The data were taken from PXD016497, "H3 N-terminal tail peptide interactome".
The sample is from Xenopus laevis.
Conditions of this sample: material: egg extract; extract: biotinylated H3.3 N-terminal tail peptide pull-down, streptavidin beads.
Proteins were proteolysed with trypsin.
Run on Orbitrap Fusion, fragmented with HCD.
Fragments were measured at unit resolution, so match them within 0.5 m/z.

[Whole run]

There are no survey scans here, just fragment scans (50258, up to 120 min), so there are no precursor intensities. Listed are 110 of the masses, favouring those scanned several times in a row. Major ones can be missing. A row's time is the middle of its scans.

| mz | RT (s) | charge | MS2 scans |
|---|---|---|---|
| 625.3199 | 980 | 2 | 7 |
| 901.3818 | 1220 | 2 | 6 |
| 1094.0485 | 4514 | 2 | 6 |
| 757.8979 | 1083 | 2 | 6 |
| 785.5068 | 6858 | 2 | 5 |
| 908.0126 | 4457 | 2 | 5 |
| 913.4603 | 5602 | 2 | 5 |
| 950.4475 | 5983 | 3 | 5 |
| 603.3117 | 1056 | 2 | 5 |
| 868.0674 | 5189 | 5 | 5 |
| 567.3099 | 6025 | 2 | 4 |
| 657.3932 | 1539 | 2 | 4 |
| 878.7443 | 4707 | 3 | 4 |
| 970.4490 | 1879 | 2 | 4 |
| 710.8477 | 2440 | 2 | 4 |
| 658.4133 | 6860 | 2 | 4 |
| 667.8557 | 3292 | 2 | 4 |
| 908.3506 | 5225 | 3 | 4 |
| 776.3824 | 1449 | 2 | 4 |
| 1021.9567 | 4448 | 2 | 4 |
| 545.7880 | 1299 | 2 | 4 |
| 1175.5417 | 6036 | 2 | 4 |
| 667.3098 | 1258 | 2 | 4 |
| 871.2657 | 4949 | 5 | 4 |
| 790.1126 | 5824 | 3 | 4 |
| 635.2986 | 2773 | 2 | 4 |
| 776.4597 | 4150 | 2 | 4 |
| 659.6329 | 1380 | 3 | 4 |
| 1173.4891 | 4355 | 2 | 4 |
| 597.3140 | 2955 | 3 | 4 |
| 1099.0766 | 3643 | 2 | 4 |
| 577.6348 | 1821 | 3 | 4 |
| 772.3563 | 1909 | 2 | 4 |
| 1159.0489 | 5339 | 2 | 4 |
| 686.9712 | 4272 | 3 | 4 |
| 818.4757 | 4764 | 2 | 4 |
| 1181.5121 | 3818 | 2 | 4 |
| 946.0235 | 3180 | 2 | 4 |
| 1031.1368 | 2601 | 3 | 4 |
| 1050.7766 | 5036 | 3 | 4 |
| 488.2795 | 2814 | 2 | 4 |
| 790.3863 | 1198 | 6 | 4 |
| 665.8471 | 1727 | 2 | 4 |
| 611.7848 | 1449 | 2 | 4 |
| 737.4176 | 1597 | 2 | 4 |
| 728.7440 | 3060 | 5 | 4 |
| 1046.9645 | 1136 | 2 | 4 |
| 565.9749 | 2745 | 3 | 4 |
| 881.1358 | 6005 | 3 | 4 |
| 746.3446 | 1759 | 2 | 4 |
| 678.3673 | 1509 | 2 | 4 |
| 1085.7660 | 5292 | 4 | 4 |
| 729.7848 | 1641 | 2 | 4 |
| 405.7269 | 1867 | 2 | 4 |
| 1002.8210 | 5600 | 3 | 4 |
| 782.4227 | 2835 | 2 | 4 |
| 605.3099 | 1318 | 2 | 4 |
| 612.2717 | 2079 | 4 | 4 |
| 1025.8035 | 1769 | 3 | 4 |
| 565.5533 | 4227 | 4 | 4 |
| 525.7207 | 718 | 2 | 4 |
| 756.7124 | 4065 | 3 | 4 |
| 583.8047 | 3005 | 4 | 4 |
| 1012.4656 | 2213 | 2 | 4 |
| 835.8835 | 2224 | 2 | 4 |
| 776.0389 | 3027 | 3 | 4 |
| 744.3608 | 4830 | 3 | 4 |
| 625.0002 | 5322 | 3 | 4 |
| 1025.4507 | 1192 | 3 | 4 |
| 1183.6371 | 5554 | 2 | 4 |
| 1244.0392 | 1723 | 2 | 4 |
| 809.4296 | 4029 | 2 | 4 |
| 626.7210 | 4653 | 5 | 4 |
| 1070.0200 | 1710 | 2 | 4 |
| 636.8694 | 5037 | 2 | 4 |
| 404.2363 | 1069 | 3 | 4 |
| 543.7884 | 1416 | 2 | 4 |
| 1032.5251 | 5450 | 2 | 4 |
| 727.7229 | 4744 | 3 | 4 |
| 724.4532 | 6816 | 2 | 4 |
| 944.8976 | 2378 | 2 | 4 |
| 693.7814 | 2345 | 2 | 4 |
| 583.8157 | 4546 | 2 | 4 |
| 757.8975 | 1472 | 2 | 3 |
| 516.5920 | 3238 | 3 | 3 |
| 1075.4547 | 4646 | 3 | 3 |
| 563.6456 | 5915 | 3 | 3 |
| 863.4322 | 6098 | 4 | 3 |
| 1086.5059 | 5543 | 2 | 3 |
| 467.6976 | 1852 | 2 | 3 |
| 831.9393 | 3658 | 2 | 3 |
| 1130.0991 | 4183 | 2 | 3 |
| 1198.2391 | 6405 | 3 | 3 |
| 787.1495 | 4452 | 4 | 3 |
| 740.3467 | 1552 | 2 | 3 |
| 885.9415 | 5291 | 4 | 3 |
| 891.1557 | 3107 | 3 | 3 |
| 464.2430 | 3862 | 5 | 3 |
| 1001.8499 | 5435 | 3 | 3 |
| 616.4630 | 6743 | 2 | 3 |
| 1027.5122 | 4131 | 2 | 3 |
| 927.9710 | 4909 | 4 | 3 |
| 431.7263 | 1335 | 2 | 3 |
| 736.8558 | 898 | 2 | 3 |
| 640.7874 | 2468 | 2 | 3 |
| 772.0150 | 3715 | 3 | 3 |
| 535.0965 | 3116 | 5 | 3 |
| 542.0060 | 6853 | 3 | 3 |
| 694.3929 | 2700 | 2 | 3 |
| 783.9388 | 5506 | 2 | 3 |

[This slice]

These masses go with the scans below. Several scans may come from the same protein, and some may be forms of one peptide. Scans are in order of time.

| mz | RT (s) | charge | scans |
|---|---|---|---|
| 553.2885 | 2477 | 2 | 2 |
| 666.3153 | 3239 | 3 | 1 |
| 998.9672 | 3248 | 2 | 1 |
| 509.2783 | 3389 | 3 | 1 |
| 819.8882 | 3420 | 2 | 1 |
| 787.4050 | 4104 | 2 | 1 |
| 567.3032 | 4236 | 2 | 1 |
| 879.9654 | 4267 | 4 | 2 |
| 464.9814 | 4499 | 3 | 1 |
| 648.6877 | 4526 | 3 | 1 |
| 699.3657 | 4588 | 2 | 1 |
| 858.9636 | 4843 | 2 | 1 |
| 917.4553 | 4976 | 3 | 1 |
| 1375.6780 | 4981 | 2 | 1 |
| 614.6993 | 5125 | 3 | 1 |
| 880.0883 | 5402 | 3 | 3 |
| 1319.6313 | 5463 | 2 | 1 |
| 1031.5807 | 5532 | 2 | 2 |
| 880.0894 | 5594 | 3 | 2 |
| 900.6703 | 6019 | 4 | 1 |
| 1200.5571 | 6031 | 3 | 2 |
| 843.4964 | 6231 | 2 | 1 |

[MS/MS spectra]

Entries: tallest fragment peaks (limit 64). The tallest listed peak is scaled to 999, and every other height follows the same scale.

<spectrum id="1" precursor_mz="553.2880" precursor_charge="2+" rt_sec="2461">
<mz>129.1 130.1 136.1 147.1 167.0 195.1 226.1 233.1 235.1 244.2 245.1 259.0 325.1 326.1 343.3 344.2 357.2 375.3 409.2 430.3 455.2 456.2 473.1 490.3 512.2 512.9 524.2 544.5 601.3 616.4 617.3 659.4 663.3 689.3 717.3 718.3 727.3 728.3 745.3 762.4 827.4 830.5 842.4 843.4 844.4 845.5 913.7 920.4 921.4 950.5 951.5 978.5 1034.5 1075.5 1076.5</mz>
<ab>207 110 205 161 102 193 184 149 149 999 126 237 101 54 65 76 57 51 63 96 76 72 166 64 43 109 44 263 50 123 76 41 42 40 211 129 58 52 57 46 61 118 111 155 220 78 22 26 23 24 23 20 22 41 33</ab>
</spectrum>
Candidate sequences:
1. QM[Oxidation]ITWSVPK, probability 99%
Protein: Egg envelope component ZPAX (LOC398158, B7ZQD3)
Marked peaks:
- 147.1: y1+
- 244.2: y2+
- 343.3: y3+
- 430.3: y4+
- 616.4: y5+
- 717.3: y6+
- 830.5: y7+
- 490.3: b4+
- 129.1: y1-H2O+
- 226.1: y2-H2O+
- 325.1: y3-H2O+
- 259.0: b2-NH3+
- 473.1: b4-NH3+
- 659.4: b5-NH3+
- 745.3: b6-H2O+
- 844.4: b7-H2O+
- 544.5: parent-H2O++
- 718.3: y6+ isotope

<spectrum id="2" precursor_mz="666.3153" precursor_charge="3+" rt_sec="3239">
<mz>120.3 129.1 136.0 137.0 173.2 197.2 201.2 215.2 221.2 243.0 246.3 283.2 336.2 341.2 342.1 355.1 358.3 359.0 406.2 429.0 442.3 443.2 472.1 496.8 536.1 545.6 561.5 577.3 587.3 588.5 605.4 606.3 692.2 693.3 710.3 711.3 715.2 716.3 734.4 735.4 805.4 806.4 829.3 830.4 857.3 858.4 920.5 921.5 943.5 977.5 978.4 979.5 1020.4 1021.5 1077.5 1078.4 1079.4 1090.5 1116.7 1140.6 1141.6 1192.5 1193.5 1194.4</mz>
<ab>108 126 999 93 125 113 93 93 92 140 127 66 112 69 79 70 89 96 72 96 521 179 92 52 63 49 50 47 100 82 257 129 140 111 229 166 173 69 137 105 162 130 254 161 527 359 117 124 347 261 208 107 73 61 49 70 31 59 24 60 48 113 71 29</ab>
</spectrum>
Candidate sequences:
1. DSRYSTFYGDAEYPVVK, probability 99%
Protein: Egg envelope component ZPAX (LOC398158, B7ZQD3)
Marked peaks:
- 246.3: y2+
- 173.2: y3++
- 442.3: y4+
- 605.4: y5+
- 734.4: y6+
- 805.4: y7+
- 920.5: y8+
- 977.5: y9+
- 1140.6: y10+
- 359.0: b3+
- 710.3: b6+
- 857.3: b7+
- 1020.4: b8+
- 1077.5: b9+
- 1192.5: b10+
- 129.1: y1-H2O+
- 341.2: b3-H2O+
- 342.1: b3-NH3+
- 692.2: b6-H2O+
- 136.0: immonium Y
- 443.2: y4+ isotope
- 606.3: y5+ isotope
- 858.4: b7+ isotope
- 978.4: y9+ isotope
- 1141.6: y10+ isotope
- 1193.5: b10+ isotope

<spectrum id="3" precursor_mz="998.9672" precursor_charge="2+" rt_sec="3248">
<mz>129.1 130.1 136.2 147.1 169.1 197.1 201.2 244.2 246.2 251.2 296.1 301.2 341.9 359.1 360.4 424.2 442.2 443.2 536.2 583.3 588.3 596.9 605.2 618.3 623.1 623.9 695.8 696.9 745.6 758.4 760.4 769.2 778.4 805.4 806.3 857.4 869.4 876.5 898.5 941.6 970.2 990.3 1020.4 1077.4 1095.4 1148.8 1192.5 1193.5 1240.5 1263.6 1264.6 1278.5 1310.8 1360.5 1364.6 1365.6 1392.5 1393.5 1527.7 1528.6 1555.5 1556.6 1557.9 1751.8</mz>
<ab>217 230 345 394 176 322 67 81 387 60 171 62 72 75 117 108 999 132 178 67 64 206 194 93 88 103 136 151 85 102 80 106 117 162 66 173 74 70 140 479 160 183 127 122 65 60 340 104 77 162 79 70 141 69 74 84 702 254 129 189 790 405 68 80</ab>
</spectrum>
The same neutral mass as scan 2, at another charge and at about the same time. The peaks in common include that scan's b7+, b8+, b9+, b10+, y2+, y4+, y5+ and y7+.
Candidate sequences:
1. DSRYSTFYGDAEYPVVK, probability 99%
Protein: Egg envelope component ZPAX (LOC398158, B7ZQD3)
Marked peaks:
- 147.1: y1+
- 246.2: y2+
- 442.2: y4+
- 605.2: y5+
- 805.4: y7+
- 941.6: y16++
- 359.1: b3+
- 857.4: b7+
- 1020.4: b8+
- 1077.4: b9+
- 1192.5: b10+
- 596.9: b10++
- 1263.6: b11+
- 1392.5: b12+
- 696.9: b12++
- 1555.5: b13+
- 778.4: b13++
- 1751.8: b15+
- 876.5: b15++
- 129.1: y1-H2O+
- 130.1: y1-NH3+
- 588.3: y5-NH3+
- 1364.6: a12+
- 136.2: immonium Y
- 443.2: y4+ isotope
- 806.3: y7+ isotope
- 1193.5: b10+ isotope
- 1264.6: b11+ isotope
- 1393.5: b12+ isotope
- 1556.6: b13+ isotope

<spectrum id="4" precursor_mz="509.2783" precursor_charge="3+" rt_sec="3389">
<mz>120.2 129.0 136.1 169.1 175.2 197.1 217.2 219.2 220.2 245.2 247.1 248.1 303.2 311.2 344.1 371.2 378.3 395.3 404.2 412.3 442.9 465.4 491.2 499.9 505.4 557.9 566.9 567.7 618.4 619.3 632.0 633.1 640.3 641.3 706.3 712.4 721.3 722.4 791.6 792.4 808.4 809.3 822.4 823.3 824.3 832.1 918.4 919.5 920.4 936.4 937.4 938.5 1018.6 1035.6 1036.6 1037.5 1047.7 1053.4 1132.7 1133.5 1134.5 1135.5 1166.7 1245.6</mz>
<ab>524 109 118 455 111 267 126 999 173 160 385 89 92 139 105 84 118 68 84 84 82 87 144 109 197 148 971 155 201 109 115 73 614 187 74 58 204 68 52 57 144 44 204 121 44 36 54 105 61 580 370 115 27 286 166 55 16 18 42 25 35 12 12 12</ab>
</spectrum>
Candidate sequences:
1. FVFPVNTCLTTRK, probability 99%
Protein: Egg envelope component ZPAX (LOC398158, B7ZQD3)
Marked peaks:
- 303.2: y2+
- 404.2: y3+
- 505.4: y4+
- 618.4: y5+
- 721.3: y6+
- 822.4: y7+
- 936.4: y8+
- 1035.6: y9+
- 1132.7: y10+
- 566.9: y10++
- 378.3: y10+++
- 640.3: y11++
- 247.1: b2+
- 491.2: b4+
- 129.0: y1-H2O+
- 918.4: y8-H2O+
- 919.5: y8-NH3+
- 1018.6: y9-NH3+
- 557.9: y10-H2O++
- 219.2: a2+
- 120.2: immonium F
- 619.3: y5+ isotope
- 722.4: y6+ isotope
- 823.3: y7+ isotope
- 920.4: y8-NH3+ isotope
- 937.4: y8+ isotope
- 1036.6: y9+ isotope

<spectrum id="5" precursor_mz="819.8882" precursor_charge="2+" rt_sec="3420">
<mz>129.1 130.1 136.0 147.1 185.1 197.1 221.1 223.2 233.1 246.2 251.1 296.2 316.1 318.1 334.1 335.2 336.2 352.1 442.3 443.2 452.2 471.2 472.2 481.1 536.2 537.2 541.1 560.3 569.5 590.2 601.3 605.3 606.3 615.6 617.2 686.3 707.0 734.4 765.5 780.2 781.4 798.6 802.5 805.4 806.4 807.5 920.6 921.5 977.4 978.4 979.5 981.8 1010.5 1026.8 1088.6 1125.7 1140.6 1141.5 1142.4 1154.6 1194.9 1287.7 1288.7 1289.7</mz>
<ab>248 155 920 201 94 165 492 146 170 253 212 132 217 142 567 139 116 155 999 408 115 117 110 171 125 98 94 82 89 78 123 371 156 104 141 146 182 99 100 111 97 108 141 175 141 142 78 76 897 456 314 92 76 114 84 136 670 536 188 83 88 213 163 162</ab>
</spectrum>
Relative to scan 3, the neutral mass is about 358.16 Da lighter. The peaks in common include that scan's y1+, y2+, y4+, y5+ and y7+.
Candidate sequences:
1. YSTFYGDAEYPVVK, probability 99%
Protein: Egg envelope component ZPAX (LOC398158, B7ZQD3)
Marked peaks:
- 147.1: y1+
- 246.2: y2+
- 442.3: y4+
- 605.3: y5+
- 734.4: y6+
- 805.4: y7+
- 920.6: y8+
- 977.4: y9+
- 1140.6: y10+
- 1287.7: y11+
- 251.1: b2+
- 352.1: b3+
- 129.1: y1-H2O+
- 233.1: b2-H2O+
- 334.1: b3-H2O+
- 481.1: b4-H2O+
- 223.2: a2+
- 471.2: a4+
- 443.2: y4+ isotope
- 606.3: y5+ isotope
- 978.4: y9+ isotope
- 1141.5: y10+ isotope
- 1288.7: y11+ isotope

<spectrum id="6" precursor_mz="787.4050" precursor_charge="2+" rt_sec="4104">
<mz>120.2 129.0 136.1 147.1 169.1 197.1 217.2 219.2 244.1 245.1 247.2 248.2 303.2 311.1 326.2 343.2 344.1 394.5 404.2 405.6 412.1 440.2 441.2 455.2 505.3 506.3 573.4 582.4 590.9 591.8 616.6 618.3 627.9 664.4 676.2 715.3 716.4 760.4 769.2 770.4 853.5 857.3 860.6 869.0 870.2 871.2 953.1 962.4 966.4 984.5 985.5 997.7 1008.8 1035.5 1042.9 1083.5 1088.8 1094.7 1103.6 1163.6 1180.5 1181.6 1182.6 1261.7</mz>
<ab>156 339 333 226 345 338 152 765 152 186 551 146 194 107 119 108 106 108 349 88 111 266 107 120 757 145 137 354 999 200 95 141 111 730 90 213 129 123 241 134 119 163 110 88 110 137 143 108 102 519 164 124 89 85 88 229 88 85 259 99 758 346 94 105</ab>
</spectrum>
Against scan 4, the neutral mass is about 47.98 Da heavier. Recurring here: that scan's b2+, y2+, y3+, y4+ and y5+. Shifted by that mass, divided by the ion's charge: scan 4's y6+ to 769.2, y8+ to 984.5, y9+ to 1083.5, y10+ to 1180.5, y10++ to 590.9.
Candidate sequences:
1. FVFPVNTC[Trioxidation]LTTRK, probability 90%
Protein: Egg envelope component ZPAX (LOC398158, B7ZQD3)
Marked peaks:
- 147.1: y1+
- 303.2: y2+
- 404.2: y3+
- 505.3: y4+
- 618.3: y5+
- 769.2: y6+
- 984.5: y8+
- 1083.5: y9+
- 1180.5: y10+
- 590.9: y10++
- 664.4: y11++
- 247.2: b2+
- 129.0: y1-H2O+
- 219.2: a2+
- 506.3: y4+ isotope
- 770.4: y6+ isotope
- 985.5: y8+ isotope
- 1181.6: y10+ isotope

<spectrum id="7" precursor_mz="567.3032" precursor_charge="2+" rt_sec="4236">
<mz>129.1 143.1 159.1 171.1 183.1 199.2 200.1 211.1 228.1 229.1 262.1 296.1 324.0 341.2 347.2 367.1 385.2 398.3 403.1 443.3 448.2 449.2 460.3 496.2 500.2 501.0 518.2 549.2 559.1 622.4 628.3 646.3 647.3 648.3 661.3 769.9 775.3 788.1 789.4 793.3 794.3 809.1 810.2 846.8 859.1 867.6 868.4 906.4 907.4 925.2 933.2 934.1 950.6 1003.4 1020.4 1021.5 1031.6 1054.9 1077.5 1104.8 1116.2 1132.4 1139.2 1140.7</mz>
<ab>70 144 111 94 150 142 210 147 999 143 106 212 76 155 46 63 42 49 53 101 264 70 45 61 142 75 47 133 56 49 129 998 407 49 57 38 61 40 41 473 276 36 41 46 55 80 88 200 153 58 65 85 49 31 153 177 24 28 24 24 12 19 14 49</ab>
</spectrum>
Candidate sequences:
1. INIFPTWDK, probability 99%
Protein: Egg envelope component ZPAX (LOC398158, B7ZQD3)
Marked peaks:
- 262.1: y2+
- 448.2: y3+
- 549.2: y4+
- 646.3: y5+
- 793.3: y6+
- 906.4: y7+
- 1020.4: y8+
- 228.1: b2+
- 341.2: b3+
- 129.1: y1-H2O+
- 628.3: y5-H2O+
- 775.3: y6-H2O+
- 1003.4: y8-NH3+
- 211.1: b2-NH3+
- 200.1: a2+
- 460.3: a4+
- 159.1: immonium W
- 449.2: y3+ isotope
- 647.3: y5+ isotope
- 794.3: y6+ isotope

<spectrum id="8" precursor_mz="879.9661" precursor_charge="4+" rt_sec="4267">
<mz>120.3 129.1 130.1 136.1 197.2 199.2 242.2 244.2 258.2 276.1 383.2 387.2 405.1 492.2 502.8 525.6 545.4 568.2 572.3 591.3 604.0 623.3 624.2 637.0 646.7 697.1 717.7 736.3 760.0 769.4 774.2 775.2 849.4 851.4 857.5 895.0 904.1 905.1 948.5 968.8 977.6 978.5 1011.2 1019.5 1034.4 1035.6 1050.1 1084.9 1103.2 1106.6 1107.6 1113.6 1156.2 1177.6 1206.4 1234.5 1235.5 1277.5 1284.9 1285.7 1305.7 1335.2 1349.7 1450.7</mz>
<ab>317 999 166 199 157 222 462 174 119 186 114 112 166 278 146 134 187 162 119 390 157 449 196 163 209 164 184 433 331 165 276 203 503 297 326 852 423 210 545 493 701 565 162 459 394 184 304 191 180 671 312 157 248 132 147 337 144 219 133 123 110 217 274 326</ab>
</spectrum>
Candidate sequences:
1. LKPAFIKPHGSVTAANSSFLTDGASAVLIMSEEK, probability 99%
Protein: Trifunctional enzyme subunit beta, mitochondrial (XELAEV_18028316mg, A0A974HKZ7)
Marked peaks:
- 276.1: y2+
- 405.1: y3+
- 492.2: y4+
- 623.3: y5+
- 736.3: y6+
- 849.4: y7+
- 948.5: y8+
- 1019.5: y9+
- 1106.6: y10+
- 1177.6: y11+
- 1234.5: y12+
- 1349.7: y13+
- 1450.7: y14+
- 242.2: b2+
- 545.4: b10++
- 760.0: b15++
- 904.1: b18++
- 977.6: b19++
- 1034.4: b20++
- 1084.9: b21++
- 1206.4: b24++
- 857.5: b26+++
- 129.1: y1-H2O+
- 258.2: y2-H2O+
- 387.2: y3-H2O+
- 895.0: b18-H2O++
- 120.3: immonium F
- 624.2: y5+ isotope
- 1107.6: y10+ isotope
- 1235.5: y12+ isotope

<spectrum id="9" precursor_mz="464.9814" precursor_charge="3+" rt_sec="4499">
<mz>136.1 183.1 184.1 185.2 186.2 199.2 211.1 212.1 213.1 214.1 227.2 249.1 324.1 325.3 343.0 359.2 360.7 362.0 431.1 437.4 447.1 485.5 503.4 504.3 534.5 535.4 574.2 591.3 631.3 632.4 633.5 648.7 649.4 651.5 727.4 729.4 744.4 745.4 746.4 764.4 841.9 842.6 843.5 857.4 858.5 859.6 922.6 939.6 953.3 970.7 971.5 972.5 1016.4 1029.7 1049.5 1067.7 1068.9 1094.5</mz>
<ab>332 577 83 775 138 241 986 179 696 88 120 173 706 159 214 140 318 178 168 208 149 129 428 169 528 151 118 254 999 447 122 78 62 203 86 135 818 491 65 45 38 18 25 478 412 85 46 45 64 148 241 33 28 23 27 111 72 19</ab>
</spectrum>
Candidate sequences:
1. VLLPLLIGASRLK, probability 99%
Protein: Egg envelope component ZPAX (LOC398158, B7ZQD3)
Marked peaks:
- 503.4: y4+
- 574.2: y5+
- 631.3: y6+
- 211.1: y6+++
- 744.4: y7+
- 249.1: y7+++
- 857.4: y8+
- 970.7: y9+
- 1067.7: y10+
- 534.5: y10++
- 591.3: y11++
- 213.1: b2+
- 649.4: b6+
- 727.4: y7-NH3+
- 185.2: a2+
- 504.3: y4+ isotope
- 632.4: y6+ isotope
- 745.4: y7+ isotope
- 1068.9: y10+ isotope

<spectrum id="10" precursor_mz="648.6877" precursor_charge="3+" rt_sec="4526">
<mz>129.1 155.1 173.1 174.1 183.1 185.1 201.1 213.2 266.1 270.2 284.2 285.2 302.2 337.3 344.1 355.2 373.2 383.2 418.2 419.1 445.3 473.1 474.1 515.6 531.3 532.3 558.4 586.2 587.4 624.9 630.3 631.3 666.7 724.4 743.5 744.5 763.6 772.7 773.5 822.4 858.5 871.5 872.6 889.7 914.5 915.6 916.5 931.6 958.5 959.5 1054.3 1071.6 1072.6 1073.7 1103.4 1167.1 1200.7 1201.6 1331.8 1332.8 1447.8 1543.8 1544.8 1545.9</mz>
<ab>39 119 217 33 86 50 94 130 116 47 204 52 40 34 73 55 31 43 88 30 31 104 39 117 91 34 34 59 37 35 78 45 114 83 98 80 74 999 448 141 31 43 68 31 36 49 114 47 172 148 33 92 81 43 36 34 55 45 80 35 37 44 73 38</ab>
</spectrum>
Candidate sequences:
1. LSTVPDMELSQLVLRDK, probability 99%
Protein: Egg envelope component ZPAX (LOC398158, B7ZQD3)
Marked peaks:
- 418.2: y3+
- 531.3: y4+
- 266.1: y4++
- 630.3: y5+
- 743.5: y6+
- 871.5: y7+
- 958.5: y8+
- 1071.6: y9+
- 1200.7: y10+
- 1331.8: y11+
- 666.7: y11++
- 1543.8: y13+
- 772.7: y13++
- 515.6: y13+++
- 822.4: y14++
- 872.6: y15++
- 201.1: b2+
- 302.2: b3+
- 129.1: y1-H2O+
- 183.1: b2-H2O+
- 284.2: b3-H2O+
- 383.2: b4-H2O+
- 173.1: a2+
- 419.1: y3+ isotope
- 532.3: y4+ isotope
- 1332.8: y11+ isotope

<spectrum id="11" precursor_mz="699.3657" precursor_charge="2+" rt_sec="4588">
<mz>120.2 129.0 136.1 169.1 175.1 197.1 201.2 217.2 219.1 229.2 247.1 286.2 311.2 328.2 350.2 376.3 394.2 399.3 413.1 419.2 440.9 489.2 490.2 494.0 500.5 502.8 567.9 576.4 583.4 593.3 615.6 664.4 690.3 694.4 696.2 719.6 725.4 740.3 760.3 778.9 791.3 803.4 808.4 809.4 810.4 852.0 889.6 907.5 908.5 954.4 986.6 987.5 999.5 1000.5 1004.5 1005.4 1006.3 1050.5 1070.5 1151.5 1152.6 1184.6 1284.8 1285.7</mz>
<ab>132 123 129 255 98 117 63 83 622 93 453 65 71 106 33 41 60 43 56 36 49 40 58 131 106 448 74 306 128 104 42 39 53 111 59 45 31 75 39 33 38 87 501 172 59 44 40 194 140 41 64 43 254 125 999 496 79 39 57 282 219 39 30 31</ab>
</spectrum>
Against scan 4, this peptide measures about 128.10 Da lighter. Recurring here: scan 4's b2+. Moved by the same mass: scan 4's y2+ to 175.1 (y1+ here), y5+ to 490.2 (y4+ here), y6+ to 593.3 (y5+ here), y7+ to 694.4 (y6+ here), y8+ to 808.4 (y7+ here).
Candidate sequences:
1. FVFPVNTCLTTR, probability 99%
Protein: Egg envelope component ZPAX (LOC398158, B7ZQD3)
Marked peaks:
- 175.1: y1+
- 490.2: y4+
- 593.3: y5+
- 694.4: y6+
- 808.4: y7+
- 907.5: y8+
- 1004.5: y9+
- 502.8: y9++
- 1151.5: y10+
- 576.4: y10++
- 247.1: b2+
- 394.2: b3+
- 791.3: y7-NH3+
- 889.6: y8-H2O+
- 986.6: y9-H2O+
- 229.2: b2-H2O+
- 376.3: b3-H2O+
- 219.1: a2+
- 690.3: parent-H2O++
- 809.4: y7+ isotope
- 1005.4: y9+ isotope
- 1152.6: y10+ isotope

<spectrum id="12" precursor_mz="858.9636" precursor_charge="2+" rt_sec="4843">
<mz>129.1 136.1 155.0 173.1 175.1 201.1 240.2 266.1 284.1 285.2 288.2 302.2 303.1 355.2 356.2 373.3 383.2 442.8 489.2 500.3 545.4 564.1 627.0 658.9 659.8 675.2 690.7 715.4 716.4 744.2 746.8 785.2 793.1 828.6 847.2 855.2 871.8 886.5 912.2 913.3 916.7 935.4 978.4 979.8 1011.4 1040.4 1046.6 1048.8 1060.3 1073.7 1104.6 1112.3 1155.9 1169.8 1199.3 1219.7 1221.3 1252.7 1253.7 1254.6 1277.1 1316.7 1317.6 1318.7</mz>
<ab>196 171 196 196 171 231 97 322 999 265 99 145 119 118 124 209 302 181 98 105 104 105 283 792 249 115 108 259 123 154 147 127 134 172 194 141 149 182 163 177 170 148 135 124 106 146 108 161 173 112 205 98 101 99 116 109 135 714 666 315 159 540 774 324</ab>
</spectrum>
Against scan 10, this peptide measures about 227.13 Da lighter. Recurring here: that scan's b2+ and b3+. Moved by the same mass, divided by the ion's charge: scan 10's y11+ to 1104.6 (y9+ here), y13+ to 1316.7 (y11+ here), y13++ to 658.9 (y11++ here).
Candidate sequences:
1. LSTVPDM[Oxidation]ELSQLVLR, probability 99%
Protein: Egg envelope component ZPAX (LOC398158, B7ZQD3)
Marked peaks:
- 175.1: y1+
- 288.2: y2+
- 500.3: y4+
- 715.4: y6+
- 828.6: y7+
- 1104.6: y9+
- 1219.7: y10+
- 1316.7: y11+
- 658.9: y11++
- 201.1: b2+
- 302.2: b3+
- 284.1: b3-H2O+
- 383.2: b4-H2O+
- 173.1: a2+
- 373.3: a4+
- 716.4: y6+ isotope

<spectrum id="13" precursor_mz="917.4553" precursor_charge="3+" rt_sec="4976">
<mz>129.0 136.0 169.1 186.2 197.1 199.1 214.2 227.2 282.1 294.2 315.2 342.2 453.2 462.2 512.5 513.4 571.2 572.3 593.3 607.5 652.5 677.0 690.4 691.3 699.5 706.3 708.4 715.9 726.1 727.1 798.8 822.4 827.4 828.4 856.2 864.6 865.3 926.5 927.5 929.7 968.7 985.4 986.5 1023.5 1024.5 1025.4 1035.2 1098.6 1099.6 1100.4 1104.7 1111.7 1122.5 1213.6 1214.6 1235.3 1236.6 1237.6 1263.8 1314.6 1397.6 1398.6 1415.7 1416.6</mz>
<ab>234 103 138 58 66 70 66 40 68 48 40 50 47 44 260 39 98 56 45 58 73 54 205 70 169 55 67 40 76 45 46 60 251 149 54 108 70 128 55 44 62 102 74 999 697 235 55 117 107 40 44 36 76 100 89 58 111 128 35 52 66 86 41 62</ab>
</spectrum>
Candidate sequences:
1. KYGLMDNYLDTTVNVPVGAQGGYFK, probability 99%
Protein: Egg envelope component ZPAX (LOC398158, B7ZQD3)
Marked peaks:
- 294.2: y2+
- 571.2: y5+
- 827.4: y8+
- 926.5: y9+
- 1023.5: y10+
- 512.5: y10++
- 1122.5: y11+
- 1236.6: y12+
- 462.2: b4+
- 593.3: b5+
- 708.4: b6+
- 822.4: b7+
- 985.4: b8+
- 1098.6: b9+
- 1213.6: b10+
- 1314.6: b11+
- 1415.7: b12+
- 864.6: b15++
- 129.0: y1-H2O+
- 690.4: b6-H2O+
- 1398.6: b12-NH3+
- 699.5: b12-H2O++ or y6+
- 136.0: immonium Y
- 828.4: y8+ isotope
- 927.5: y9+ isotope
- 986.5: b8+ isotope
- 1024.5: y10+ isotope
- 1214.6: b10+ isotope

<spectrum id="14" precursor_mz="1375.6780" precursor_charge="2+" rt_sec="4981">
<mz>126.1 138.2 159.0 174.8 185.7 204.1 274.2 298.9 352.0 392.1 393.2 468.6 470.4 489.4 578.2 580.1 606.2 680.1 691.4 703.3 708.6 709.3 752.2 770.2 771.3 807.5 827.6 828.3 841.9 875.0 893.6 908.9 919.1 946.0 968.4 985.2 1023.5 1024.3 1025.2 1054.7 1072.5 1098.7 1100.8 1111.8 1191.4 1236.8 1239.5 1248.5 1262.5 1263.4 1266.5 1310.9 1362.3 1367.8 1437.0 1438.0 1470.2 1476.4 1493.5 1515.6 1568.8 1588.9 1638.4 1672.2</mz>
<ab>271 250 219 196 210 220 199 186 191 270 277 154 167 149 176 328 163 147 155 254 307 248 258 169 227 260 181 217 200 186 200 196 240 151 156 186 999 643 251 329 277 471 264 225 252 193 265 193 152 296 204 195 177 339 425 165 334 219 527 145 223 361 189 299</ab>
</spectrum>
Same neutral mass as scan 13, at another charge and at about the same time. The peaks in common include scan 13's b6+, b9+, y8+, y10+ and y12+.
Candidate sequences:
1. KYGLMDNYLDTTVNVPVGAQGGYFK, probability 90%
Protein: Egg envelope component ZPAX (LOC398158, B7ZQD3)
Marked peaks:
- 827.6: y8+
- 1023.5: y10+
- 1236.8: y12+
- 1437.0: y14+
- 708.6: b6+
- 1098.7: b9+
- 274.2: b2-H2O+
- 691.4: b6-NH3+
- 968.4: b8-NH3+
- 1438.0: y14+ isotope

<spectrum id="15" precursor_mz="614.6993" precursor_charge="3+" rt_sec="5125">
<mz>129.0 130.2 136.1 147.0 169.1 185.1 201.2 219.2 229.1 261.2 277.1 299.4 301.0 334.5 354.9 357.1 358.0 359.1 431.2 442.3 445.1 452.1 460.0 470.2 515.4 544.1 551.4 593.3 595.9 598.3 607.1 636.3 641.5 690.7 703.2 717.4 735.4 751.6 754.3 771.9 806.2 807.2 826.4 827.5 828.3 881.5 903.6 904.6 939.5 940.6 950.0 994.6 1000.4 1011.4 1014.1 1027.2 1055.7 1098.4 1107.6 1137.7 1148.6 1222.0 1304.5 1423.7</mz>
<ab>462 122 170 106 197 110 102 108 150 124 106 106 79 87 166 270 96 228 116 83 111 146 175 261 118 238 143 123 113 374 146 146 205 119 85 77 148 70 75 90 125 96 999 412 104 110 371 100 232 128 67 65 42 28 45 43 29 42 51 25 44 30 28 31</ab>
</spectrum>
Candidate sequences:
1. RSLLQLDLPAVYLVNK, probability 99%
Protein: Egg envelope component ZPAX (LOC398158, B7ZQD3)
Marked peaks:
- 147.0: y1+
- 261.2: y2+
- 636.3: y5+
- 735.4: y6+
- 903.6: y8+
- 357.1: b3+
- 598.3: b5+
- 826.4: b7+
- 939.5: b8+
- 1107.6: b10+
- 717.4: y6-H2O+
- 442.3: a4+
- 129.0: a1+ or y1-H2O+
- 452.1: y8++ or b4-H2O+
- 470.2: b4+ or b8++
- 136.1: immonium Y
- 358.0: b3+ isotope
- 827.5: b7+ isotope
- 904.6: y8+ isotope
- 940.6: b8+ isotope

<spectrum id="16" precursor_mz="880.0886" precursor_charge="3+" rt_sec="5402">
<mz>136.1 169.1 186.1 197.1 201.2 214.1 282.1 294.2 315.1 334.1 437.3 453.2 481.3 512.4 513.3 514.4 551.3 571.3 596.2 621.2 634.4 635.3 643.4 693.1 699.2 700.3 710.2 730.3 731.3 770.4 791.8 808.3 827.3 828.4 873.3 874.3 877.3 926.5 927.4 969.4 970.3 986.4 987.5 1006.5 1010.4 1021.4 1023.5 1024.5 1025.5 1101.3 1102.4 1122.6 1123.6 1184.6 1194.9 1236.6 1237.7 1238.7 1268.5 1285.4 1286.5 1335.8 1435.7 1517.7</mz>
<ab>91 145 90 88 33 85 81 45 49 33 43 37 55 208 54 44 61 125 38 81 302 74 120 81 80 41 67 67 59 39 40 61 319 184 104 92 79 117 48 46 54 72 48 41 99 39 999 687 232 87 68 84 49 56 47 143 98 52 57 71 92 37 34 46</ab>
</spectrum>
Compared with scan 14, this peptide measures about 112.10 Da lighter. The peaks in common include that scan's y8+, y10+ and y12+. Moved by the same mass: that scan's b6+ to 596.2 (b5+ here), b9+ to 986.4 (b8+ here).
Candidate sequences:
1. YGLM[Oxidation]DNYLDTTVNVPVGAQGGYFK, probability 99%
Protein: Egg envelope component ZPAX (LOC398158, B7ZQD3)
Marked peaks:
- 294.2: y2+
- 571.3: y5+
- 699.2: y6+
- 770.4: y7+
- 827.3: y8+
- 926.5: y9+
- 1023.5: y10+
- 512.4: y10++
- 1122.6: y11+
- 1236.6: y12+
- 1335.8: y13+
- 334.1: b3+
- 481.3: b4+
- 596.2: b5+
- 710.2: b6+
- 873.3: b7+
- 986.4: b8+
- 1101.3: b9+
- 808.3: b14++
- 1006.5: y10-NH3+
- 969.4: b8-NH3+
- 1285.4: b11-H2O+
- 1286.5: b11-NH3+
- 453.2: a4+
- 136.1: immonium Y
- 700.3: y6+ isotope
- 828.4: y8+ isotope
- 927.4: y9+ isotope
- 987.5: b8+ isotope
- 1024.5: y10+ isotope
- 1102.4: b9+ isotope
- 1123.6: y11+ isotope
- 1237.7: y12+ isotope

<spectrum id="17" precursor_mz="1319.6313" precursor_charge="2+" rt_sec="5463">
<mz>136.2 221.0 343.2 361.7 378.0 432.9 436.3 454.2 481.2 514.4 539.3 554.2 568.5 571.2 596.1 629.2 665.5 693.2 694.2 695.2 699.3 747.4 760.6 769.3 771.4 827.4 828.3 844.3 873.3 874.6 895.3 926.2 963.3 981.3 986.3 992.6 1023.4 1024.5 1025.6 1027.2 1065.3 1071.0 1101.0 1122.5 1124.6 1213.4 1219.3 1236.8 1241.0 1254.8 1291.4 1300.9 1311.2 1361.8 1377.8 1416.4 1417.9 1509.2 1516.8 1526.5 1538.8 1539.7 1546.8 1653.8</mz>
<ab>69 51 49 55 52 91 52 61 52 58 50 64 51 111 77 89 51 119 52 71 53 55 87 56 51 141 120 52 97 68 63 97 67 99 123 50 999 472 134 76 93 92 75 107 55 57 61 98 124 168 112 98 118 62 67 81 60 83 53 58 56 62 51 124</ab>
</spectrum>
Same neutral mass as scan 16, at another charge. Recurring here: that scan's b7+, b8+, y5+, y6+, y8+, y10+, y11+ and y12+.
Candidate sequences:
1. YGLM[Oxidation]DNYLDTTVNVPVGAQGGYFK, probability 99%
Protein: Egg envelope component ZPAX (LOC398158, B7ZQD3)
Marked peaks:
- 514.4: y4+
- 571.2: y5+
- 699.3: y6+
- 827.4: y8+
- 1023.4: y10+
- 1122.5: y11+
- 1236.8: y12+
- 769.3: y15++
- 221.0: b2+
- 481.2: b4+
- 596.1: b5+
- 873.3: b7+
- 986.3: b8+
- 554.2: y5-NH3+
- 760.6: y15-H2O++
- 693.2: b6-NH3+
- 694.2: b6-NH3+ isotope
- 1024.5: y10+ isotope

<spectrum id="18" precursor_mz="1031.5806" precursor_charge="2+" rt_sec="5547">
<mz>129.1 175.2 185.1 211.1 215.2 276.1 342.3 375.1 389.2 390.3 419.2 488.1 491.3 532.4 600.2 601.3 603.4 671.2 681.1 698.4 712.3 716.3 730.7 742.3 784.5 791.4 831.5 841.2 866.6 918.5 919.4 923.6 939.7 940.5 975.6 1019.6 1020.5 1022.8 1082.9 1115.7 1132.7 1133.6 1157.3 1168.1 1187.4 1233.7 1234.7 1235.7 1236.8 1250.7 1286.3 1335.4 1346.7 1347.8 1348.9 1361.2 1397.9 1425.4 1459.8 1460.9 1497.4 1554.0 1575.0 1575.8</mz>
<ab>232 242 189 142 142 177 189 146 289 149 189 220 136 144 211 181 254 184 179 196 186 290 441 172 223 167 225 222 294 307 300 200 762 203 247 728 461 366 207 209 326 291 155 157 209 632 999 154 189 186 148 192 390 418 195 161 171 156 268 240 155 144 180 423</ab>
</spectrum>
Candidate sequences:
1. IAFGVDLLTLTSTEIANRK, probability 99%
Protein: Egg envelope component ZPAX (LOC398158, B7ZQD3)
Marked peaks:
- 831.5: y7+
- 918.5: y8+
- 1019.6: y9+
- 1132.7: y10+
- 1233.7: y11+
- 1346.7: y12+
- 1459.8: y13+
- 730.7: y13++
- 939.7: y17++
- 185.1: b2+
- 389.2: b4+
- 603.4: b6+
- 716.3: b7+
- 129.1: y1-H2O+
- 712.3: y6-H2O+
- 698.4: b7-H2O+
- 488.1: y4+ or b5+
- 1575.0: y14+ or b15+
- 1022.8: parent-H2O++
- 1020.5: y9+ isotope
- 1133.6: y10+ isotope
- 1460.9: y13+ isotope

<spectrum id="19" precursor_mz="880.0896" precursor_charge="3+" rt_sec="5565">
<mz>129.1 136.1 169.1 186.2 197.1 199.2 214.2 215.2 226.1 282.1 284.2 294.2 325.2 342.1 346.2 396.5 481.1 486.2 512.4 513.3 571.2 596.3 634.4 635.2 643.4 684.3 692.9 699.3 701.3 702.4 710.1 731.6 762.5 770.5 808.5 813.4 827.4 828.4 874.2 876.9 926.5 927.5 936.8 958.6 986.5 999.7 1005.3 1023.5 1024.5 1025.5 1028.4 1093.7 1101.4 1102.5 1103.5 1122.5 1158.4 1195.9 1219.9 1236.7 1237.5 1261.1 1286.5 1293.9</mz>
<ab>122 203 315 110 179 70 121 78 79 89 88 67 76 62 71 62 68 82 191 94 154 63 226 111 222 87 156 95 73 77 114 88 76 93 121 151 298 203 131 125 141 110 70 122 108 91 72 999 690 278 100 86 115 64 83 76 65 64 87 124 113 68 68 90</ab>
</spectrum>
Same neutral mass as scan 17, at another charge, but 2 min later. The peaks in common include scan 17's b5+, b8+, y5+, y6+, y8+, y10+, y11+ and y12+.
Candidate sequences:
1. YGLM[Oxidation]DNYLDTTVNVPVGAQGGYFK, probability 99%
Protein: Egg envelope component ZPAX (LOC398158, B7ZQD3)
Marked peaks:
- 294.2: y2+
- 571.2: y5+
- 699.3: y6+
- 770.5: y7+
- 827.4: y8+
- 926.5: y9+
- 1023.5: y10+
- 512.4: y10++
- 1122.5: y11+
- 1236.7: y12+
- 481.1: b4+
- 596.3: b5+
- 986.5: b8+
- 1101.4: b9+
- 808.5: b14++
- 129.1: y1-H2O+
- 1286.5: b11-NH3+
- 692.9: b12-H2O++
- 710.1: b6+ or y14-H2O++
- 874.2: parent-H2O+++
- 136.1: immonium Y
- 828.4: y8+ isotope
- 1024.5: y10+ isotope
- 1102.5: b9+ isotope

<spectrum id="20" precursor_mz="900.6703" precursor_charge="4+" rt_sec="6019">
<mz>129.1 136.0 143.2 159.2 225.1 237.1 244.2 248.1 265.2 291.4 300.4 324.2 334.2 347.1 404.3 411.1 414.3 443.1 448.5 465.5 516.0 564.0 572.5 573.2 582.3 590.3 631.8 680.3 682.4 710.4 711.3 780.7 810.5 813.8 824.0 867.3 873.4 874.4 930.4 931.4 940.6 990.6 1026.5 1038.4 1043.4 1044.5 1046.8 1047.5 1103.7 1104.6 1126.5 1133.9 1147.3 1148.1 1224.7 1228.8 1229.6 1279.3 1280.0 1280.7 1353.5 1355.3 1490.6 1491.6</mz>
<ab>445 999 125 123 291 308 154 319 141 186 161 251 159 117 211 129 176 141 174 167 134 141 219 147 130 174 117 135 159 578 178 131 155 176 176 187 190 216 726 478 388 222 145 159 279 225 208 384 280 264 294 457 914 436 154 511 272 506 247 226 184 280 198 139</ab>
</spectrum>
Candidate sequences:
1. SHVSNGQYGITYSINVFLEHEWDDSMWGVTK, probability 99%
Protein: Egg envelope component ZPAX (LOC398158, B7ZQD3)
Marked peaks:
- 248.1: y2+
- 347.1: y3+
- 404.3: y4+
- 590.3: y5+
- 1038.4: y9+
- 1353.5: y11+
- 1490.6: y12+
- 810.5: y13++
- 940.6: y15++
- 1103.7: y18++
- 1147.3: y19++
- 1228.8: y20++
- 1279.3: y21++
- 225.1: b2+
- 324.2: b3+
- 411.1: b4+
- 582.3: b6+
- 710.4: b7+
- 873.4: b8+
- 930.4: b9+
- 1043.4: b10+
- 129.1: y1-H2O+
- 1355.3: y23-H2O++
- 1126.5: b11-H2O+
- 573.2: b11++ or y5-NH3+
- 1046.8: b19-H2O++ or y17++
- 136.0: immonium Y
- 159.2: immonium W
- 711.3: b7+ isotope
- 931.4: b9+ isotope
- 1044.5: b10+ isotope
- 1491.6: y12+ isotope

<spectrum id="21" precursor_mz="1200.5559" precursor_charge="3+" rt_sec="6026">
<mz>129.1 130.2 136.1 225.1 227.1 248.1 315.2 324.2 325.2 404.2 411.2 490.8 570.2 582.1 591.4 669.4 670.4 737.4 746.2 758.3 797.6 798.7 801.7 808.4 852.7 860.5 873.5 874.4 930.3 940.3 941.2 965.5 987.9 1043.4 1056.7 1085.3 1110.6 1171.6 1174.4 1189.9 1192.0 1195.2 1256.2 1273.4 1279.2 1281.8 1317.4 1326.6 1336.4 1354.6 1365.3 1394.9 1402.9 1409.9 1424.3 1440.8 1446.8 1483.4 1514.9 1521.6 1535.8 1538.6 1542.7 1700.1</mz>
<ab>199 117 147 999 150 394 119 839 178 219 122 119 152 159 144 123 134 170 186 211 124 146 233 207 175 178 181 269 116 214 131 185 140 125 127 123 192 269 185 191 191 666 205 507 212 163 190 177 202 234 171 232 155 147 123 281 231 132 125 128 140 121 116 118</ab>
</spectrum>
Same neutral mass as scan 20, at another charge and at about the same time. Shared peaks include scan 20's b6+, b8+, b9+, b10+, y2+, y4+, y15++ and y21++.
Candidate sequences:
1. SHVSNGQYGITYSINVFLEHEWDDSMWGVTK, probability 99%
Protein: Egg envelope component ZPAX (LOC398158, B7ZQD3)
Marked peaks:
- 248.1: y2+
- 404.2: y4+
- 808.4: y7+
- 940.3: y15++
- 1279.2: y21++
- 1538.6: y26++
- 1171.6: y30+++
- 225.1: b2+
- 324.2: b3+
- 411.2: b4+
- 582.1: b6+
- 873.5: b8+
- 930.3: b9+
- 1043.4: b10+
- 1281.8: b22++
- 1085.3: b28+++
- 129.1: y1-H2O+
- 136.1: immonium Y

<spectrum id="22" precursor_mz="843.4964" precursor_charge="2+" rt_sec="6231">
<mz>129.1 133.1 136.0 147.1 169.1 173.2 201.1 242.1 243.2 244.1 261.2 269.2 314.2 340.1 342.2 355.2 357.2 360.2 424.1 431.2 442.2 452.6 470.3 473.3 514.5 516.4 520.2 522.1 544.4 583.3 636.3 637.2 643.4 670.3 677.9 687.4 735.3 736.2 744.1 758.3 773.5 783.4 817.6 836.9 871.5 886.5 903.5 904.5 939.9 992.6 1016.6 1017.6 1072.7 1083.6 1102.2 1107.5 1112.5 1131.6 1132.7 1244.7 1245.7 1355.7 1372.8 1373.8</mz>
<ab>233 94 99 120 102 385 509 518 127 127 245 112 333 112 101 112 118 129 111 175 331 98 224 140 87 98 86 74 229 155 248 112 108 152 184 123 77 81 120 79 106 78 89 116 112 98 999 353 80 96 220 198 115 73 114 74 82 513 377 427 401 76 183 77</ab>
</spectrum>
Compared with scan 15, the neutral mass is about 156.10 Da lighter. The peaks in common include that scan's y1+, y2+, y5+ and y8+. Shifted by that mass: that scan's b3+ to 201.1 (b2+ here), b5+ to 442.2 (b4+ here), b7+ to 670.3 (b6+ here), b8+ to 783.4 (b7+ here).
Candidate sequences:
1. SLLQLDLPAVYLVNK, probability 99%
Protein: Egg envelope component ZPAX (LOC398158, B7ZQD3)
Marked peaks:
- 147.1: y1+
- 261.2: y2+
- 360.2: y3+
- 473.3: y4+
- 636.3: y5+
- 903.5: y8+
- 1016.6: y9+
- 1131.6: y10+
- 1244.7: y11+
- 1372.8: y12+
- 201.1: b2+
- 314.2: b3+
- 442.2: b4+
- 670.3: b6+
- 783.4: b7+
- 129.1: y1-H2O+
- 244.1: y2-NH3+
- 342.2: y3-H2O+
- 886.5: y8-NH3+
- 1355.7: y12-NH3+
- 173.2: a2+
- 136.0: immonium Y
- 637.2: y5+ isotope
- 904.5: y8+ isotope
- 1132.7: y10+ isotope
- 1245.7: y11+ isotope
- 1373.8: y12+ isotope

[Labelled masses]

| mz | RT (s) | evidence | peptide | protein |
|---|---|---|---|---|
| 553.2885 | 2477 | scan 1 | QM[Oxidation]ITWSVPK | Egg envelope component ZPAX (B7ZQD3) |
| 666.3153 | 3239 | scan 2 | DSRYSTFYGDAEYPVVK | Egg envelope component ZPAX (B7ZQD3) |
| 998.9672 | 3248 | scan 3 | DSRYSTFYGDAEYPVVK | Egg envelope component ZPAX (B7ZQD3) |
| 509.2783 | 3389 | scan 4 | FVFPVNTCLTTRK | Egg envelope component ZPAX (B7ZQD3) |
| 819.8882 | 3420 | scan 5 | YSTFYGDAEYPVVK | Egg envelope component ZPAX (B7ZQD3) |
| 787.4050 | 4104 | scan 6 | FVFPVNTC[Trioxidation]LTTRK | Egg envelope component ZPAX (B7ZQD3) |
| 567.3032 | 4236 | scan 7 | INIFPTWDK | Egg envelope component ZPAX (B7ZQD3) |
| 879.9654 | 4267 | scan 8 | LKPAFIKPHGSVTAANSSFLTDGASAVLIMSEEK | Trifunctional enzyme subunit beta, mitochondrial (A0A974HKZ7) |
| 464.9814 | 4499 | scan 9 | VLLPLLIGASRLK | Egg envelope component ZPAX (B7ZQD3) |
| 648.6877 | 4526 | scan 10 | LSTVPDMELSQLVLRDK | Egg envelope component ZPAX (B7ZQD3) |
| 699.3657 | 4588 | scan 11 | FVFPVNTCLTTR | Egg envelope component ZPAX (B7ZQD3) |
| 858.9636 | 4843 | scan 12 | LSTVPDM[Oxidation]ELSQLVLR | Egg envelope component ZPAX (B7ZQD3) |
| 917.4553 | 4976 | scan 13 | KYGLMDNYLDTTVNVPVGAQGGYFK | Egg envelope component ZPAX (B7ZQD3) |
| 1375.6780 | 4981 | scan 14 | KYGLMDNYLDTTVNVPVGAQGGYFK | Egg envelope component ZPAX (B7ZQD3) |
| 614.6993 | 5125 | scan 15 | RSLLQLDLPAVYLVNK | Egg envelope component ZPAX (B7ZQD3) |
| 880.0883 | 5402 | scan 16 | YGLM[Oxidation]DNYLDTTVNVPVGAQGGYFK | Egg envelope component ZPAX (B7ZQD3) |
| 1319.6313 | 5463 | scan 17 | YGLM[Oxidation]DNYLDTTVNVPVGAQGGYFK | Egg envelope component ZPAX (B7ZQD3) |
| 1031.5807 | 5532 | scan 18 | IAFGVDLLTLTSTEIANRK | Egg envelope component ZPAX (B7ZQD3) |
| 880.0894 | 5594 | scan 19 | YGLM[Oxidation]DNYLDTTVNVPVGAQGGYFK | Egg envelope component ZPAX (B7ZQD3) |
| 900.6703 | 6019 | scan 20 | SHVSNGQYGITYSINVFLEHEWDDSMWGVTK | Egg envelope component ZPAX (B7ZQD3) |
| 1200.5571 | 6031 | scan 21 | SHVSNGQYGITYSINVFLEHEWDDSMWGVTK | Egg envelope component ZPAX (B7ZQD3) |
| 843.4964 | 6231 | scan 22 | SLLQLDLPAVYLVNK | Egg envelope component ZPAX (B7ZQD3) |

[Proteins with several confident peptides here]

- Scans 1, 2, 3, 4, 5, 6, 7, 9, 10, 11, 12, 13, 14, 15, 16, 17, 18, 19, 20, 21 and 22: 15 peptides of Egg envelope component ZPAX (LOC398158, B7ZQD3). These scans cover residues 36-51, 111-119, 272-293, 297-370, 622-638, 652-664 and 732-748 of its 905 residues.